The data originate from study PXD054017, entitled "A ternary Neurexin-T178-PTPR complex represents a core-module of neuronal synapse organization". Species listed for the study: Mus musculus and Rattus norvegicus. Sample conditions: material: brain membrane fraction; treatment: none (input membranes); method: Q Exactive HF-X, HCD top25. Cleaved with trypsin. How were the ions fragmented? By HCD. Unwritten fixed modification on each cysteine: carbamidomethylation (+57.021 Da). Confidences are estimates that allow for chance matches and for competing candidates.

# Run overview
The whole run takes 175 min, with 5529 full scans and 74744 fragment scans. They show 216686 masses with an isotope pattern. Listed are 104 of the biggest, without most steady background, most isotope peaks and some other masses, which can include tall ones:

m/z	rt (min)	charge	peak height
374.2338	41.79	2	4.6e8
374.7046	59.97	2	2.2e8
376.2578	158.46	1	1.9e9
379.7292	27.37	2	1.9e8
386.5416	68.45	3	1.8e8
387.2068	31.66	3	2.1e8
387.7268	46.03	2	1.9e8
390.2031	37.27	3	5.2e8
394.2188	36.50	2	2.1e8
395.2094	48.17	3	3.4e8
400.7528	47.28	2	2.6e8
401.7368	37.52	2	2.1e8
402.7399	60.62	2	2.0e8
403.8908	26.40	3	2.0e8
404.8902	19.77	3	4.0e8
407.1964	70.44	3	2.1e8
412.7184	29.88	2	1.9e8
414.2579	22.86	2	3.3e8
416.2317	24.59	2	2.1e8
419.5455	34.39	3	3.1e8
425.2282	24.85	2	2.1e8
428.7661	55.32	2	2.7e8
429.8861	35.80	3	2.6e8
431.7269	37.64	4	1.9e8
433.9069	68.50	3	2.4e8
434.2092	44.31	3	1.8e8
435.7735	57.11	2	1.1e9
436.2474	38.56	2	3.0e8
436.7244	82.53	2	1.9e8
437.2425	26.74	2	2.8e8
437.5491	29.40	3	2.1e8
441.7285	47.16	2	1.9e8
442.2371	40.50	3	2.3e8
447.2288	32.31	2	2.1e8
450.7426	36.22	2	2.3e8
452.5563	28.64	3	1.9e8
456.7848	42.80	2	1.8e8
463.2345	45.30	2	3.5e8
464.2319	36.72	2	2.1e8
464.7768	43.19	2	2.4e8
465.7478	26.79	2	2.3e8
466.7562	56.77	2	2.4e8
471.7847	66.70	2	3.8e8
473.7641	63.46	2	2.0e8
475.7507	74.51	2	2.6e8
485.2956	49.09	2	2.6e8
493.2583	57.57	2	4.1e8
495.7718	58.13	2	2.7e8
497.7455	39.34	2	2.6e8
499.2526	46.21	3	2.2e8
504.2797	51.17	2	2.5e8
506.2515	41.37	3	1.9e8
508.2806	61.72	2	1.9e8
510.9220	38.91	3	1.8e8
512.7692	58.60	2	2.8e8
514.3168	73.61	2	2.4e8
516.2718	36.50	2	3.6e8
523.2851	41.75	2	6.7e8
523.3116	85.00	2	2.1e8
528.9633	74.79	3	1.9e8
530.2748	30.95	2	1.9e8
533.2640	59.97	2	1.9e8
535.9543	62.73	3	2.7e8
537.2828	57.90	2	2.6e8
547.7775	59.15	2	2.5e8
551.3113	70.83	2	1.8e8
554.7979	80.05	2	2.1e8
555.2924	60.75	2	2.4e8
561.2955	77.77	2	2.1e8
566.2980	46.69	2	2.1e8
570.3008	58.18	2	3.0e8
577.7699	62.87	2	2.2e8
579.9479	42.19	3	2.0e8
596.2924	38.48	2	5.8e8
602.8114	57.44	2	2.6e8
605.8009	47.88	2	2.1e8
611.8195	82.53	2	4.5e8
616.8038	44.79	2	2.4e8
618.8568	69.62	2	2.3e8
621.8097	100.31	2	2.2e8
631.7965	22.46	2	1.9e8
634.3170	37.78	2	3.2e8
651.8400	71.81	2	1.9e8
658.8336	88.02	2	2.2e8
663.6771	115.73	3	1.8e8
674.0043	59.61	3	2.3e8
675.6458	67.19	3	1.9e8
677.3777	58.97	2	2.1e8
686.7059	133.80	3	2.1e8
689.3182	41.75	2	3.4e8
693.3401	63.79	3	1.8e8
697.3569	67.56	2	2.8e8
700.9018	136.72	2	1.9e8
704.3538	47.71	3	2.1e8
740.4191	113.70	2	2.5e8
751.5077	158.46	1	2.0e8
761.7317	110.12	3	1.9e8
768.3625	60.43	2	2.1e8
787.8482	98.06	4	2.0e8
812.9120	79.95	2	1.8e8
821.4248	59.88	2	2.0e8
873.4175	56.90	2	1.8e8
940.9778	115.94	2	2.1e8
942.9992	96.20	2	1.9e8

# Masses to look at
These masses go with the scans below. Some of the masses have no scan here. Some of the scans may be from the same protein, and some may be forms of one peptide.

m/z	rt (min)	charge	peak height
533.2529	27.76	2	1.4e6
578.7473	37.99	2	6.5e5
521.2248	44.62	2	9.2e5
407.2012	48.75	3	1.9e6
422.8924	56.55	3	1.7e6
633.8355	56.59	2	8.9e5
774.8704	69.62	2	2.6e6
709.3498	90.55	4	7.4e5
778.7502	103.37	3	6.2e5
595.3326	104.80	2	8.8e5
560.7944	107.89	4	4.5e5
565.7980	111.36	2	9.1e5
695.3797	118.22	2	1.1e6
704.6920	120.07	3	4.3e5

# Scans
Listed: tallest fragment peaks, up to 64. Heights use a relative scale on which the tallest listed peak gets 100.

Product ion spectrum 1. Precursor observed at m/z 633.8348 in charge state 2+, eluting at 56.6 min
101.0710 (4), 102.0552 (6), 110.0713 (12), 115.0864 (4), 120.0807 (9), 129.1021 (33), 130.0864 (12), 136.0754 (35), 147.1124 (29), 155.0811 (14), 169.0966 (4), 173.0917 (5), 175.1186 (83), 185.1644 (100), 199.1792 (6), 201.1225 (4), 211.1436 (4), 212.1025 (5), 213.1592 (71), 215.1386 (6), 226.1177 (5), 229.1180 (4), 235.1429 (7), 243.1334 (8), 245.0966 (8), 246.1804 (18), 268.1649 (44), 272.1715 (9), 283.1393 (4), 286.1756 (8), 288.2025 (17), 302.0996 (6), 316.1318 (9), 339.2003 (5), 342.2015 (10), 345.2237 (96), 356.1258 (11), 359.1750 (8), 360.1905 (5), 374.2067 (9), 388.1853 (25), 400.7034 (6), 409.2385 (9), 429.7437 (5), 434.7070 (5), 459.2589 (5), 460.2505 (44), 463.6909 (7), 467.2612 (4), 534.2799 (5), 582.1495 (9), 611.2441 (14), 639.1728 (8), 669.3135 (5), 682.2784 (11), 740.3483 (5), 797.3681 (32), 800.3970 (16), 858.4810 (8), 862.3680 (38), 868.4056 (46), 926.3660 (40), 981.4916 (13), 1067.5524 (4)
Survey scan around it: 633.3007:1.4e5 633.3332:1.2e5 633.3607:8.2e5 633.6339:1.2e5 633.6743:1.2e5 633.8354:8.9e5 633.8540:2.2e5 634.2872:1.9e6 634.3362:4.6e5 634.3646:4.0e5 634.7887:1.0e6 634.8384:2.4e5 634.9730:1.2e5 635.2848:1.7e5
Best hit: ATLIAGAMEHPR (firm)
Assignments: 102.0552: E immonium | 110.0713: H immonium | 155.0811: b2-H2O | 173.0917: b2 | 175.1186: y1 | 268.1649: b3-H2O | 272.1715: y2 | 286.1756: b3 | 434.7070: y8(2+) | 669.3135: y5 | 740.3483: y6 | 797.3681: y7 | 868.4056: y8 | 981.4916: y9

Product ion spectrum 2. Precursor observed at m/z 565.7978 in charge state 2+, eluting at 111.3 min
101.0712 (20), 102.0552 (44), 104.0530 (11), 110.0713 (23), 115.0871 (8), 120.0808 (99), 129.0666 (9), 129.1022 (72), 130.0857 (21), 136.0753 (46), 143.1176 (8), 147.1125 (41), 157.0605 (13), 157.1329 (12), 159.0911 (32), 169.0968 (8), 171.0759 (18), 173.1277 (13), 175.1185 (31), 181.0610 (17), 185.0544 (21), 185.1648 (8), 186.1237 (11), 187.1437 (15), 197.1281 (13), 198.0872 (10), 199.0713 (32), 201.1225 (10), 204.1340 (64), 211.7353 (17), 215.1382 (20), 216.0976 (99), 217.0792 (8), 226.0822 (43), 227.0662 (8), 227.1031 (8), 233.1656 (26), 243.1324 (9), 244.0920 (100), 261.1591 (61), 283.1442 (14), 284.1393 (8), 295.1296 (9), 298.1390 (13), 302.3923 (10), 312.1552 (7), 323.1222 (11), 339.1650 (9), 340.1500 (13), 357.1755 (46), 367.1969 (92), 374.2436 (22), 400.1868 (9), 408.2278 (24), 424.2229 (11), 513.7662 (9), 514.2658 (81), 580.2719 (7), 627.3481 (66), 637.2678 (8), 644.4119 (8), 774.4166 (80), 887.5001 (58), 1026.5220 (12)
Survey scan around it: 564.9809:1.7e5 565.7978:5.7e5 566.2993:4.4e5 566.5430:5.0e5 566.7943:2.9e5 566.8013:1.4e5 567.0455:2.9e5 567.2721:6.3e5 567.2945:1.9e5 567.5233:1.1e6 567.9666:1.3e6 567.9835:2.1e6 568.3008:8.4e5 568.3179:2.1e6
Best hit: NELFLFYGK (firm)
Assignments: 102.0552: E immonium | 120.0808: F immonium | 129.1022: y1-H2O | 130.0857: y1-NH3 | 136.0753: Y immonium | 147.1125: y1 | 186.1237: y2-H2O | 204.1340: y2 | 215.1382: int. EL-CO | 216.0976: a2 | 226.0822: b2-H2O | 227.0662: b2-NH3 | 233.1656: int. LF-CO | 243.1324: int. EL | 244.0920: b2 | 261.1591: int. LF | 339.1650: b3-H2O | 340.1500: b3-NH3 | 357.1755: b3 | 367.1969: y3 | 374.2436: int. LFL | 408.2278: int. FLF | 424.2229: int. LFY | 514.2658: y4 | 627.3481: y5 | 774.4166: y6 | 887.5001: y7

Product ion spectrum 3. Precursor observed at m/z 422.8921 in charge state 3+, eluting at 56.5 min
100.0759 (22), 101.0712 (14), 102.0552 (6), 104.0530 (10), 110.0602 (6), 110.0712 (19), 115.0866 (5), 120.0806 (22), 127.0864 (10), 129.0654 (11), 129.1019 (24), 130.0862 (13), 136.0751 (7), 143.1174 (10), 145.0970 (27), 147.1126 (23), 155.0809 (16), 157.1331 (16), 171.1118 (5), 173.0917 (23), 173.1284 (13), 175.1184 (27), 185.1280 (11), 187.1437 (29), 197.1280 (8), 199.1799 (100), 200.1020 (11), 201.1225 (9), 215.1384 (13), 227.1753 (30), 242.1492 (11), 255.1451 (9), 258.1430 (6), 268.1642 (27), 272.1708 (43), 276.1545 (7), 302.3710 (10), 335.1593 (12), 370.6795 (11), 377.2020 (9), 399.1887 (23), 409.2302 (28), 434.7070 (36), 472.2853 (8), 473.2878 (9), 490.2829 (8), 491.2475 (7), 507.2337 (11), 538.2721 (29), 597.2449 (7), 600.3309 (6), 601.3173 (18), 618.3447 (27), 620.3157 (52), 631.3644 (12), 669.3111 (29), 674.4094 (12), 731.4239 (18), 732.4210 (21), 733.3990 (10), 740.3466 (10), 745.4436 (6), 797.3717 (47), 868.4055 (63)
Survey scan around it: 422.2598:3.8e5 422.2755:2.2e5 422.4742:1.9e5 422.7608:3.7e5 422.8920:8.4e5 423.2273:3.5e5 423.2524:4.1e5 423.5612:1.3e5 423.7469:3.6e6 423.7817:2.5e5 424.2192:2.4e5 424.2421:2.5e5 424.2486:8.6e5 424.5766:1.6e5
The same neutral mass as scan 1, at another charge and at about the same time. Recurring here: that scan's b2, y1, y2, y5, y6, y7, y8 and y8(2+).
Best hit: ATLIAGAMEHPR (firm)
Assignments: 101.0712: int. AG-CO | 102.0552: E immonium | 104.0530: M immonium | 110.0712: H immonium | 129.0654: int. AG | 145.0970: a2 | 155.0809: b2-H2O | 157.1331: int. IA-CO | 173.0917: b2 | 175.1184: y1 | 185.1280: int. IA | 187.1437: int. TL-CO | 197.1280: int. TL-H2O | 199.1799: int. LI-CO | 200.1020: int. AGA | 215.1384: int. TL | 227.1753: int. LI | 242.1492: int. IAG | 255.1451: y2-NH3 | 268.1642: b3-H2O | 272.1708: y2 | 335.1593: y5(2+) | 370.6795: y6(2+) | 399.1887: y7(2+) | 409.2302: y3 | 434.7070: y8(2+) | 491.2475: y9(2+) | 538.2721: y4 | 669.3111: y5 | 740.3466: y6 | 797.3717: y7 | 868.4055: y8

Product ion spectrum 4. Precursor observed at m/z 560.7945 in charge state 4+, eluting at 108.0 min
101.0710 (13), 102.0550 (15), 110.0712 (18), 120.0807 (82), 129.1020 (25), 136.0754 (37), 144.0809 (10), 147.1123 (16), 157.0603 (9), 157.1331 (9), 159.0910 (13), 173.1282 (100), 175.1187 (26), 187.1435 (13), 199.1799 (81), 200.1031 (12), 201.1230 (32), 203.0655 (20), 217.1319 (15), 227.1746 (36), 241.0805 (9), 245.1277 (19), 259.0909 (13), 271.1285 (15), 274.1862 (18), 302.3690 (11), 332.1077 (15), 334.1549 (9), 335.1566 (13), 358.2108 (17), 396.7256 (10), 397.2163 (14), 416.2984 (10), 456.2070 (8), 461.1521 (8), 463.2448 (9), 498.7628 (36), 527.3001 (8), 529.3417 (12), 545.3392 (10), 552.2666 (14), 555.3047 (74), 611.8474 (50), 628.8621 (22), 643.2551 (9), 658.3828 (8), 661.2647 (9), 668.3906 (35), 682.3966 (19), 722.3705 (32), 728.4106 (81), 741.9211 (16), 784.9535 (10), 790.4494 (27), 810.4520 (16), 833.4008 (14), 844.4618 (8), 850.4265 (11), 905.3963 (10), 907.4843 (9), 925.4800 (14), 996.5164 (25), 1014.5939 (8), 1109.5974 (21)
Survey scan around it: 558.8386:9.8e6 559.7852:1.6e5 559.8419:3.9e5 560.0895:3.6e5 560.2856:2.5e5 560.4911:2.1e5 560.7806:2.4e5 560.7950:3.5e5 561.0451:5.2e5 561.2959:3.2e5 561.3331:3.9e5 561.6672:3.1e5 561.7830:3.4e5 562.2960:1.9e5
Best hit: SLSDEEPFLILADQHEIRK (firm)
Assignments: 101.0710: Q immonium | 102.0550: E immonium | 110.0712: H immonium | 120.0807: F immonium | 129.1020: y1-H2O | 147.1123: y1 | 173.1282: a2 | 199.1799: int. LI-CO | 201.1230: b2 | 203.0655: int. SD | 217.1319: int. PF-CO | 227.1746: int. LI | 241.0805: int. EE-H2O | 245.1277: int. PF | 259.0909: int. EE | 332.1077: int. SDE | 358.2108: int. PFL | 396.7256: y6-H2O(2+) | 397.2163: y6-NH3(2+) | 416.2984: y3 | 461.1521: int. SDEE | 463.2448: y7(2+) | 498.7628: y8(2+) | 527.3001: y13(3+) | 545.3392: y4 | 555.3047: y9(2+) | 611.8474: y10(2+) | 643.2551: b6-H2O | 661.2647: b6 | 668.3906: y11(2+) | 682.3966: y5 | 741.9211: y12(2+) | 790.4494: y13(2+) | 810.4520: y6 | 925.4800: y7 | 996.5164: y8 | 1109.5974: y9

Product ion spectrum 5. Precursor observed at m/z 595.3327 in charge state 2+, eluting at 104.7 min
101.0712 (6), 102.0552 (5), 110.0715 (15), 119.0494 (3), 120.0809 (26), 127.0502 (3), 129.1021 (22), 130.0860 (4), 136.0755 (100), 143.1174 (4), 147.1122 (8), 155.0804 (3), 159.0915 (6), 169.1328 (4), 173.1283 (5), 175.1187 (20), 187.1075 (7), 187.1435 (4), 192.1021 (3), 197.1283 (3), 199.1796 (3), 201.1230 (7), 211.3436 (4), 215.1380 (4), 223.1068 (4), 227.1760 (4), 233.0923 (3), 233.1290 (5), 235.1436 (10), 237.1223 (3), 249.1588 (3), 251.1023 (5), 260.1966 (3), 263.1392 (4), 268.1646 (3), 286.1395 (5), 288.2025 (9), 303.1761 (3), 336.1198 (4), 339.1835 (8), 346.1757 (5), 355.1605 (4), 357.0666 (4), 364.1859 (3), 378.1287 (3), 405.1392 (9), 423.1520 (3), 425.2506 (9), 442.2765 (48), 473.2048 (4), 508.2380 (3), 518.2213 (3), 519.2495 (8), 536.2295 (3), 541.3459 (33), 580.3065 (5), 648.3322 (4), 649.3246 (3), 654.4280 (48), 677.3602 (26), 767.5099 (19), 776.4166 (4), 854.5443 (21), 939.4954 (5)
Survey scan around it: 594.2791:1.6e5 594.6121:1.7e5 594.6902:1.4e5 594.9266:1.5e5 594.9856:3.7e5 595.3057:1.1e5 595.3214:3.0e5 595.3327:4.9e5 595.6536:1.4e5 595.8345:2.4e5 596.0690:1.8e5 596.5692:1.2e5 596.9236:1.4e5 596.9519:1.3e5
Best hit: GDYSLLVPGLR (firm)
Assignments: 136.0755: Y immonium | 155.0804: int. PG | 169.1328: int. VP-CO | 173.1283: int. SL-CO | 175.1187: y1 | 197.1283: int. VP | 199.1796: int. LL-CO | 201.1230: int. SL | 223.1068: int. YS-CO | 227.1760: int. LL | 233.0923: int. YS-H2O | 251.1023: int. YS | 268.1646: int. PGL | 288.2025: y2 | 336.1198: b3 | 346.1757: int. YSL-H2O | 364.1859: int. YSL | 405.1392: b4-H2O | 423.1520: b4 | 425.2506: y4-NH3 | 442.2765: y4 | 508.2380: a5 | 518.2213: b5-H2O | 536.2295: b5 | 541.3459: y5 | 649.3246: b6 | 654.4280: y6 | 767.5099: y7 | 854.5443: y8
Probably mixed in: YVVGQTPVYVPYEIR (3+, m/z 594.99): 263.1392: b2 | 580.3065: y4 | 648.3322: b6 | 677.3602: y5 | 939.4954: y7

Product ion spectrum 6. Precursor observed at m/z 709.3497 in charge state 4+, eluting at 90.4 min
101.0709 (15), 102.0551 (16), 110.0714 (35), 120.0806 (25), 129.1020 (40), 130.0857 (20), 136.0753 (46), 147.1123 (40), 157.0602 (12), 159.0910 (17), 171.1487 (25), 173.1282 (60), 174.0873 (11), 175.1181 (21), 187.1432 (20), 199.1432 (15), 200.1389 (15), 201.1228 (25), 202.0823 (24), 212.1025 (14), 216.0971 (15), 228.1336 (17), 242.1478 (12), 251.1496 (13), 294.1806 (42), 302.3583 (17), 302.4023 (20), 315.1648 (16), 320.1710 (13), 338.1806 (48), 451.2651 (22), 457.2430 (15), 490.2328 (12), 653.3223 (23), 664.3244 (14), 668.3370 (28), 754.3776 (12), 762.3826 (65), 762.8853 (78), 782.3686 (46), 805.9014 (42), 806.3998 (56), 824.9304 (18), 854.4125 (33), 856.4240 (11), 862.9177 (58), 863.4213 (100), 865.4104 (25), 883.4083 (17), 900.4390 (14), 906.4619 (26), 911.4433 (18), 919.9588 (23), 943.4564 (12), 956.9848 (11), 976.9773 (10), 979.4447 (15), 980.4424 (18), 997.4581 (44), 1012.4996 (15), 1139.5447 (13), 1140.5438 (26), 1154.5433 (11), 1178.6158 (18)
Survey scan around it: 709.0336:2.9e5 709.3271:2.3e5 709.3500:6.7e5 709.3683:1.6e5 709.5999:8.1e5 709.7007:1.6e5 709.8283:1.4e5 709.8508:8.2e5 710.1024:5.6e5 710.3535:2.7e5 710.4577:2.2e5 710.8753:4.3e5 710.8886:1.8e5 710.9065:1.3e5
Best hit: SIHLSDETNLNSPVRPYENPNYFK (firm)
Assignments: 102.0551: E immonium | 110.0714: H immonium | 120.0806: F immonium | 129.1020: y1-H2O | 130.0857: y1-NH3 | 136.0753: Y immonium | 147.1123: y1 | 173.1282: a2 | 174.0873: int. NS-CO | 200.1389: int. NL-CO | 201.1228: b2 | 202.0823: int. NS | 212.1025: int. NP | 216.0971: int. TN | 228.1336: int. NL | 251.1496: int. IH | 294.1806: y2 | 315.1648: int. LNS | 320.1710: b3-H2O | 338.1806: b3 | 451.2651: b4 | 457.2430: y3 | 490.2328: b9-H2O(2+) | 653.3223: b6 | 664.3244: y10(2+) | 668.3370: y5 | 754.3776: b14(2+) | 762.3826: y12(2+) | 762.8853: y12(2+) isotope | 782.3686: b7 | 805.9014: y13(2+) | 806.3998: y13(2+) isotope | 854.4125: y14-NH3(2+) | 862.9177: y14(2+) | 863.4213: y14(2+) isotope | 865.4104: b8-H2O | 883.4083: b8 | 979.4447: b9-H2O | 980.4424: b9-H2O isotope | 997.4581: b9

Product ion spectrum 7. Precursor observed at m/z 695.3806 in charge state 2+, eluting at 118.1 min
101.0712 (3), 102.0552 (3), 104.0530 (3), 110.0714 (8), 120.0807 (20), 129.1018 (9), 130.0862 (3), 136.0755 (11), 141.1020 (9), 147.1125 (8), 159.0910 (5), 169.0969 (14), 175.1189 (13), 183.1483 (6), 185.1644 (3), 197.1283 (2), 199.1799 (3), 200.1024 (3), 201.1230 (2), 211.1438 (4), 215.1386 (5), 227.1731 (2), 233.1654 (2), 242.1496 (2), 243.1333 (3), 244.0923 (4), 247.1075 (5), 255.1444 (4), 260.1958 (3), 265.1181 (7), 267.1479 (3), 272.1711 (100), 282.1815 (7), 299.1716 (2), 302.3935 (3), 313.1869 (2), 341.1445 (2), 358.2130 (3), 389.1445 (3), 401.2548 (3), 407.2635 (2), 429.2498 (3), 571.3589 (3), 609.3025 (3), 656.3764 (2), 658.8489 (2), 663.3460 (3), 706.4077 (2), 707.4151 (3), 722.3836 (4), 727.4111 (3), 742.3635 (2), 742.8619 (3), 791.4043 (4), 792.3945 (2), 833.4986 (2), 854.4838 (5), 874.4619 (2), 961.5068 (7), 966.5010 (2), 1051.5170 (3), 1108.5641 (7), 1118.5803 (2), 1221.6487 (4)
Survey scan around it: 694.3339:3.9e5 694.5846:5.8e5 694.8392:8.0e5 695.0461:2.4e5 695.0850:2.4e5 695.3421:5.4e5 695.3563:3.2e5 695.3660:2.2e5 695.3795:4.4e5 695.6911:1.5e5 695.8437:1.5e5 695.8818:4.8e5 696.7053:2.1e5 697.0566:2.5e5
Best hit: APLFGLQIYDPR (firm)
Assignments: 101.0712: Q immonium | 120.0807: F immonium | 136.0755: Y immonium | 141.1020: a2 | 169.0969: b2 | 175.1189: y1 | 183.1483: int. PL-CO | 211.1438: int. PL | 242.1496: int. LQ | 255.1444: y2-NH3 | 272.1711: y2 | 282.1815: b3 | 299.1716: int. GLQ | 358.2130: int. PLF | 401.2548: a4 | 429.2498: b4 | 656.3764: int. PLFGLQ | 663.3460: y5 | 727.4111: b7 | 791.4043: y6 | 792.3945: y6 isotope | 961.5068: y8 | 1108.5641: y9 | 1118.5803: b10 | 1221.6487: y10

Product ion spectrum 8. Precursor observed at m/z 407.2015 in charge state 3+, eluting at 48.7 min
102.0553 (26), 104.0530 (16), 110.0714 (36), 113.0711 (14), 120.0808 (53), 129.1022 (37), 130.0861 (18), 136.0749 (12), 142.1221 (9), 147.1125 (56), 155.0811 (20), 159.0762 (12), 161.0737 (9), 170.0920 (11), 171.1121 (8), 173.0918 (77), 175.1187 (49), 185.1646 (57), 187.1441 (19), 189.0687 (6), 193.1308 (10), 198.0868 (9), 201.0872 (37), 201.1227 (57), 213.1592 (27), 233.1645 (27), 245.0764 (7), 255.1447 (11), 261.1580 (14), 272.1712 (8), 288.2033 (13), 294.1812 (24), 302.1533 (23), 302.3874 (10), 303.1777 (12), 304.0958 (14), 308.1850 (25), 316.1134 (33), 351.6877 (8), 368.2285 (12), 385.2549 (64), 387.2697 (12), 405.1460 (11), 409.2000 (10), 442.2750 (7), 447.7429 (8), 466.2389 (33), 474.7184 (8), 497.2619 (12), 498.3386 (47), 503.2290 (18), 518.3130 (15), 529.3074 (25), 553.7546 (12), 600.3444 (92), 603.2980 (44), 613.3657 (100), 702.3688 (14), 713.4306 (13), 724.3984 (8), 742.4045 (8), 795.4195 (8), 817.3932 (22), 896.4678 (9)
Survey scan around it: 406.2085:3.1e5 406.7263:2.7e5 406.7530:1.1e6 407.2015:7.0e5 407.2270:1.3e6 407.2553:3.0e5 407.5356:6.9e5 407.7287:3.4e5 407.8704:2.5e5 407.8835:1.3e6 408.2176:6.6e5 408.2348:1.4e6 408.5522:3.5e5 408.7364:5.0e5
Best hit: ITGMDVHYQR (firm)
Assignments: 104.0530: M immonium | 110.0714: H immonium | 136.0749: Y immonium | 175.1187: y1 | 187.1441: a2 | 302.1533: y4(2+) | 303.1777: y2 | 304.0958: int. GMD | 351.6877: y5(2+) | 405.1460: int. TGMD | 409.2000: y6(2+) | 466.2389: y3 | 474.7184: y7(2+) | 503.2290: y8(2+) | 553.7546: y9(2+) | 603.2980: y4 | 702.3688: y5 | 817.3932: y6

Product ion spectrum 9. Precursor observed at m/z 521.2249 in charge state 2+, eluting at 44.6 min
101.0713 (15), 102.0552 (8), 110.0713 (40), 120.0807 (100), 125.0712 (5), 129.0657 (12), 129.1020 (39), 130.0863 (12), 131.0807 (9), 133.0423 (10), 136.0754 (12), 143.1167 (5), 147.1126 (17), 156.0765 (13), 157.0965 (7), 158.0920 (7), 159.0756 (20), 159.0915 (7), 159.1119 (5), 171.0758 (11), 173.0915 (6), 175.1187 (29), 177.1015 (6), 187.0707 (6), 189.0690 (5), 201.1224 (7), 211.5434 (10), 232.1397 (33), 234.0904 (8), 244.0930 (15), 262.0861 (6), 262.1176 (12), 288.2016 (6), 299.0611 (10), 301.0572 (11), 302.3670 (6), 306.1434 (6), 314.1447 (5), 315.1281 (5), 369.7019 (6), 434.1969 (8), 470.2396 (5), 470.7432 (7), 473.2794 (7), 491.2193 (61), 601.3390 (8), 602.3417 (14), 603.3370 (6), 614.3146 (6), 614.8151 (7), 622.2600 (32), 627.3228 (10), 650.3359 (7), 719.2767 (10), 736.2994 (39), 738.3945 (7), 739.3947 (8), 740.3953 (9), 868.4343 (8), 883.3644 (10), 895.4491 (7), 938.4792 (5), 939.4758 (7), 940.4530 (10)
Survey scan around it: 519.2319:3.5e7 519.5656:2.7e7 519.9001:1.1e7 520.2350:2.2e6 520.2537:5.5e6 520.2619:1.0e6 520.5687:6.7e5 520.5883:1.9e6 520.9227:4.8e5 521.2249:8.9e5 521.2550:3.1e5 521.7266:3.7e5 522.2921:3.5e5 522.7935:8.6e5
Best hit: TGFNMGSDGR (firm)
Assignments: 120.0807: F immonium | 131.0807: a2 | 158.0920: y1-NH3 | 159.0756: b2 | 175.1187: y1 | 189.0690: int. MG | 232.1397: y2 | 262.1176: int. FN | 306.1434: b3 | 434.1969: y4 | 491.2193: y5 | 622.2600: y6 | 719.2767: y7-NH3 | 736.2994: y7 | 883.3644: y8

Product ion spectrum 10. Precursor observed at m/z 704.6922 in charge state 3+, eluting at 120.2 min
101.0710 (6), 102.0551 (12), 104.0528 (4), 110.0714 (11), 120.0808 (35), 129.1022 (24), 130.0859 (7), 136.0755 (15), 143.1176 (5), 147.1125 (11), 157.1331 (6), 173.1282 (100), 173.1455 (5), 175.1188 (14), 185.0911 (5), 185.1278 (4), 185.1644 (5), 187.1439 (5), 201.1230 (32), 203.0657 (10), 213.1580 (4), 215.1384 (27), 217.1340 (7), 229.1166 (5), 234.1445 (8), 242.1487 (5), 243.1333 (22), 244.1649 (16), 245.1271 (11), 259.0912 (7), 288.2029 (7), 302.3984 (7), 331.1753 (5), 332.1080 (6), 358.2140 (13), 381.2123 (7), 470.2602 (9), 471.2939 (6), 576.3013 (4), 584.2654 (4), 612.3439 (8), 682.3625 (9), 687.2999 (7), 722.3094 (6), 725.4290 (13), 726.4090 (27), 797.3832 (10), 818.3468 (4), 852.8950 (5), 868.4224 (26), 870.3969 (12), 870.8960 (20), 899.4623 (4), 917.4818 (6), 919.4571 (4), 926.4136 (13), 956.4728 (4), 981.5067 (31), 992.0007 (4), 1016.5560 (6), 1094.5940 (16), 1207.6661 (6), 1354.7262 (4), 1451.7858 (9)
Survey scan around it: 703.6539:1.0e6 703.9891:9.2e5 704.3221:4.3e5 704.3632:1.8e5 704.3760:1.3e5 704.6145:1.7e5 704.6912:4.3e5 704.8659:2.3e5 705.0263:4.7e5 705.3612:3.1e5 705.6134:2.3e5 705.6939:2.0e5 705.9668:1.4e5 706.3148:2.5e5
Relative to scan 4, this peptide measures about 128.09 Da lighter. Recurring here: that scan's b2. Moved by the same mass: that scan's y3 to 288.2029 (y2 here), y6 to 682.3625 (y5 here), y7 to 797.3832 (y6 here), y8 to 868.4224 (y7 here), y9 to 981.5067 (y8 here).
Best hit: SLSDEEPFLILADQHEIR (firm)
Assignments: 101.0710: Q immonium | 102.0551: E immonium | 110.0714: H immonium | 120.0808: F immonium | 157.1331: int. LA-CO | 173.1282: a2 | 175.1188: y1 | 185.1278: int. LA | 201.1230: b2 | 203.0657: int. SD | 215.1384: int. EI-CO | 217.1340: int. PF-CO | 243.1333: int. EI | 245.1271: int. PF | 259.0912: int. EE | 288.2029: y2 | 332.1080: int. SDE | 358.2140: int. PFL | 471.2939: int. PFLI | 682.3625: y5 | 726.4090: y12(2+) | 797.3832: y6 | 868.4224: y7 | 956.4728: y16(2+) | 981.5067: y8 | 1094.5940: y9 | 1207.6661: y10 | 1354.7262: y11 | 1451.7858: y12

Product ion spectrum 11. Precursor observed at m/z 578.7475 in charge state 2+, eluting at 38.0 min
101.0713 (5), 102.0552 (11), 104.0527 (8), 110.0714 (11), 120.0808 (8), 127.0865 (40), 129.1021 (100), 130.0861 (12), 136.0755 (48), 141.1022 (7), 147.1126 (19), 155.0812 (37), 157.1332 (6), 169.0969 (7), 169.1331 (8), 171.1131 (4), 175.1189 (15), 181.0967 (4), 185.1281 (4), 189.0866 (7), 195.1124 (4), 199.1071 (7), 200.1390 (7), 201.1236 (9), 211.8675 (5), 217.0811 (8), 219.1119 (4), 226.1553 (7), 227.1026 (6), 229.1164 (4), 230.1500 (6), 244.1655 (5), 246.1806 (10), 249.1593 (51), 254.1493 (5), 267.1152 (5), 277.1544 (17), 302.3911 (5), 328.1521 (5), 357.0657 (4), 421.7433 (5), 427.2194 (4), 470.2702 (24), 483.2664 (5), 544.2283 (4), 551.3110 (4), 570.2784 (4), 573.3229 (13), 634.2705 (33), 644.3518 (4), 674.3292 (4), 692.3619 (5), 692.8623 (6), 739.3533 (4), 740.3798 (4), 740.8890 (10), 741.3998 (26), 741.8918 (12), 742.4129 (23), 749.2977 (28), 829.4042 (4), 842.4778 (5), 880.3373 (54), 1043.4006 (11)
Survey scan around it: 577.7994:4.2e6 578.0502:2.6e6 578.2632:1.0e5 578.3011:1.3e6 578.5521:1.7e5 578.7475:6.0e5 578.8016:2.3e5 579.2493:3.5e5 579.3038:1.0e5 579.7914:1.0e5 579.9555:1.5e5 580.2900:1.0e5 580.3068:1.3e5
Best hit: LYMDGQNCR (good)
Assignments: 101.0713: Q immonium | 104.0527: M immonium | 136.0755: Y immonium | 175.1189: y1 | 249.1593: a2 | 277.1544: b2 | 634.2705: y5 | 749.2977: y6 | 880.3373: y7 | 1043.4006: y8

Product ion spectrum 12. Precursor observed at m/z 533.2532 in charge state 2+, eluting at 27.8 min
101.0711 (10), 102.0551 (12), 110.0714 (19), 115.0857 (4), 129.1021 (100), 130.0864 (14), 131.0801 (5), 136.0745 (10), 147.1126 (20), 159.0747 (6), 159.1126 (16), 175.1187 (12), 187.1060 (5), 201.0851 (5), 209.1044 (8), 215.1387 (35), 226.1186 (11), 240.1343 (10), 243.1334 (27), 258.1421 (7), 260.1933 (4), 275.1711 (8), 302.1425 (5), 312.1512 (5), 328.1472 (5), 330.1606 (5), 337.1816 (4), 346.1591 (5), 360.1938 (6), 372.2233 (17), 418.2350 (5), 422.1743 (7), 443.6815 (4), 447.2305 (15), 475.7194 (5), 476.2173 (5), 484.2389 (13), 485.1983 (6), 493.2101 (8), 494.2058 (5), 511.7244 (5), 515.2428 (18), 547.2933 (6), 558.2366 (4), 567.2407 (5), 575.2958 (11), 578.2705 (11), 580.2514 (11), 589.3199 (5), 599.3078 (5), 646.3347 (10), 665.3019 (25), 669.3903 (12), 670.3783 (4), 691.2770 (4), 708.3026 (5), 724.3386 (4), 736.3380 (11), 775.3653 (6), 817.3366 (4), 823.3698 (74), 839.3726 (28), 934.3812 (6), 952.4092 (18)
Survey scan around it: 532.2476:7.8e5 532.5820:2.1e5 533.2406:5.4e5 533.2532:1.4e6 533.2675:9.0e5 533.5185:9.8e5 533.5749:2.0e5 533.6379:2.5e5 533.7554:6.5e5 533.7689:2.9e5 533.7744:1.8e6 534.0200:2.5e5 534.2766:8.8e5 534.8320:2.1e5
Best hit: IESASMSGAGR (firm)
Assignments: 102.0551: E immonium | 175.1187: y1 | 215.1387: a2 | 243.1334: b2 | 312.1512: b3-H2O | 330.1606: b3 | 360.1938: y4 | 447.2305: y5 | 578.2705: y6 | 665.3019: y7 | 736.3380: y8 | 823.3698: y9 | 952.4092: y10

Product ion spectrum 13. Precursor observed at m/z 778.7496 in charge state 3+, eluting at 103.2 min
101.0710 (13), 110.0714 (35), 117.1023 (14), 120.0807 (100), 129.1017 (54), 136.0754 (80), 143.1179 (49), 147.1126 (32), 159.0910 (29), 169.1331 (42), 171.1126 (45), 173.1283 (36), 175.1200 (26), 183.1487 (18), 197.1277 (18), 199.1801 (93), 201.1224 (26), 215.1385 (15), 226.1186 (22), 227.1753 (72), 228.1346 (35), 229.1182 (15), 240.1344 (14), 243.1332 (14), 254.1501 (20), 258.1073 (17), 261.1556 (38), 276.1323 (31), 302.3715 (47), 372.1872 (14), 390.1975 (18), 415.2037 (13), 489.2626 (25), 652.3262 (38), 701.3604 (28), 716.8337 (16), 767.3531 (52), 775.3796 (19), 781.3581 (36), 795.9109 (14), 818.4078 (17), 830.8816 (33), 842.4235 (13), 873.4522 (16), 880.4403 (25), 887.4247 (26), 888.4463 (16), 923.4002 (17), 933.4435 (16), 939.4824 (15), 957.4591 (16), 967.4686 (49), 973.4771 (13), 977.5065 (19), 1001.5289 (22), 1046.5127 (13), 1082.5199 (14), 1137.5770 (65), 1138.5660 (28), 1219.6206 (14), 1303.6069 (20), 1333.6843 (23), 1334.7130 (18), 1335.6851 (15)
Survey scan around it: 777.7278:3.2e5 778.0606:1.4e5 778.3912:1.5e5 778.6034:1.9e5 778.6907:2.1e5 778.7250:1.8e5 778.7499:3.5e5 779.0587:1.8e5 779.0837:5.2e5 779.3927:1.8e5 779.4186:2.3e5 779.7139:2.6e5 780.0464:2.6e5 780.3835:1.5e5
Best hit: ILFQNQKEPVGLSIDYVENK (firm)
Assignments: 101.0710: Q immonium | 120.0807: F immonium | 129.1017: y1-H2O | 136.0754: Y immonium | 143.1179: int. GL-CO | 147.1126: y1 | 169.1331: int. PV-CO | 171.1126: int. GL | 173.1283: int. LS-CO | 197.1277: int. PV | 199.1801: a2 | 201.1224: int. LS | 227.1753: b2 | 229.1182: int. ID | 254.1501: int. PVG | 261.1556: y2 | 276.1323: int. FQ | 372.1872: y3-H2O | 390.1975: y3 | 489.2626: y4 | 652.3262: y5 | 767.3531: y6 | 795.9109: y14(2+) | 880.4403: y7 | 967.4686: y8 | 1001.5289: b8 | 1137.5770: y10 | 1138.5660: y10 isotope | 1219.6206: y11-NH3 | 1333.6843: y12

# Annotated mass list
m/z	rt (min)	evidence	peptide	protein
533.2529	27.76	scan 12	IESASMSGAGR	Lrp1b
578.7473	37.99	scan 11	LYMDGQNCR	Lrp1b
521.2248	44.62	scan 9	TGFNMGSDGR	Lrp1b
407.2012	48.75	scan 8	ITGMDVHYQR	Lrp1b
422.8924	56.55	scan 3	ATLIAGAMEHPR	Lrp1b
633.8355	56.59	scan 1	ATLIAGAMEHPR	Lrp1b
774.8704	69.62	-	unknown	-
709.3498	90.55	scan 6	SIHLSDETNLNSPVRPYENPNYFK	Lrp1b
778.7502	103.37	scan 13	ILFQNQKEPVGLSIDYVENK	Lrp1b
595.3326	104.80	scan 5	GDYSLLVPGLR	Lrp1b
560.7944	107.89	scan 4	SLSDEEPFLILADQHEIRK	Lrp1b
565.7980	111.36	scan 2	NELFLFYGK	Lrp1b
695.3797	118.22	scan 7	APLFGLQIYDPR	Lrp1b
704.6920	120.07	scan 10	SLSDEEPFLILADQHEIR	Lrp1b

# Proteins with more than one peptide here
- Scans 1, 2, 3, 4, 5, 6, 7, 8, 9, 10, 11, 12 and 13: 12 peptides of Low-density lipoprotein receptor-related protein 1B (Lrp1b, Q9JI18). These scans cover residues 505-514, 521-529, 779-790, 1278-1288, 1370-1381, 1404-1414, 1727-1746, 2199-2222, 3009-3027, 3923-3932 and 4565-4573 of its 4599 residues.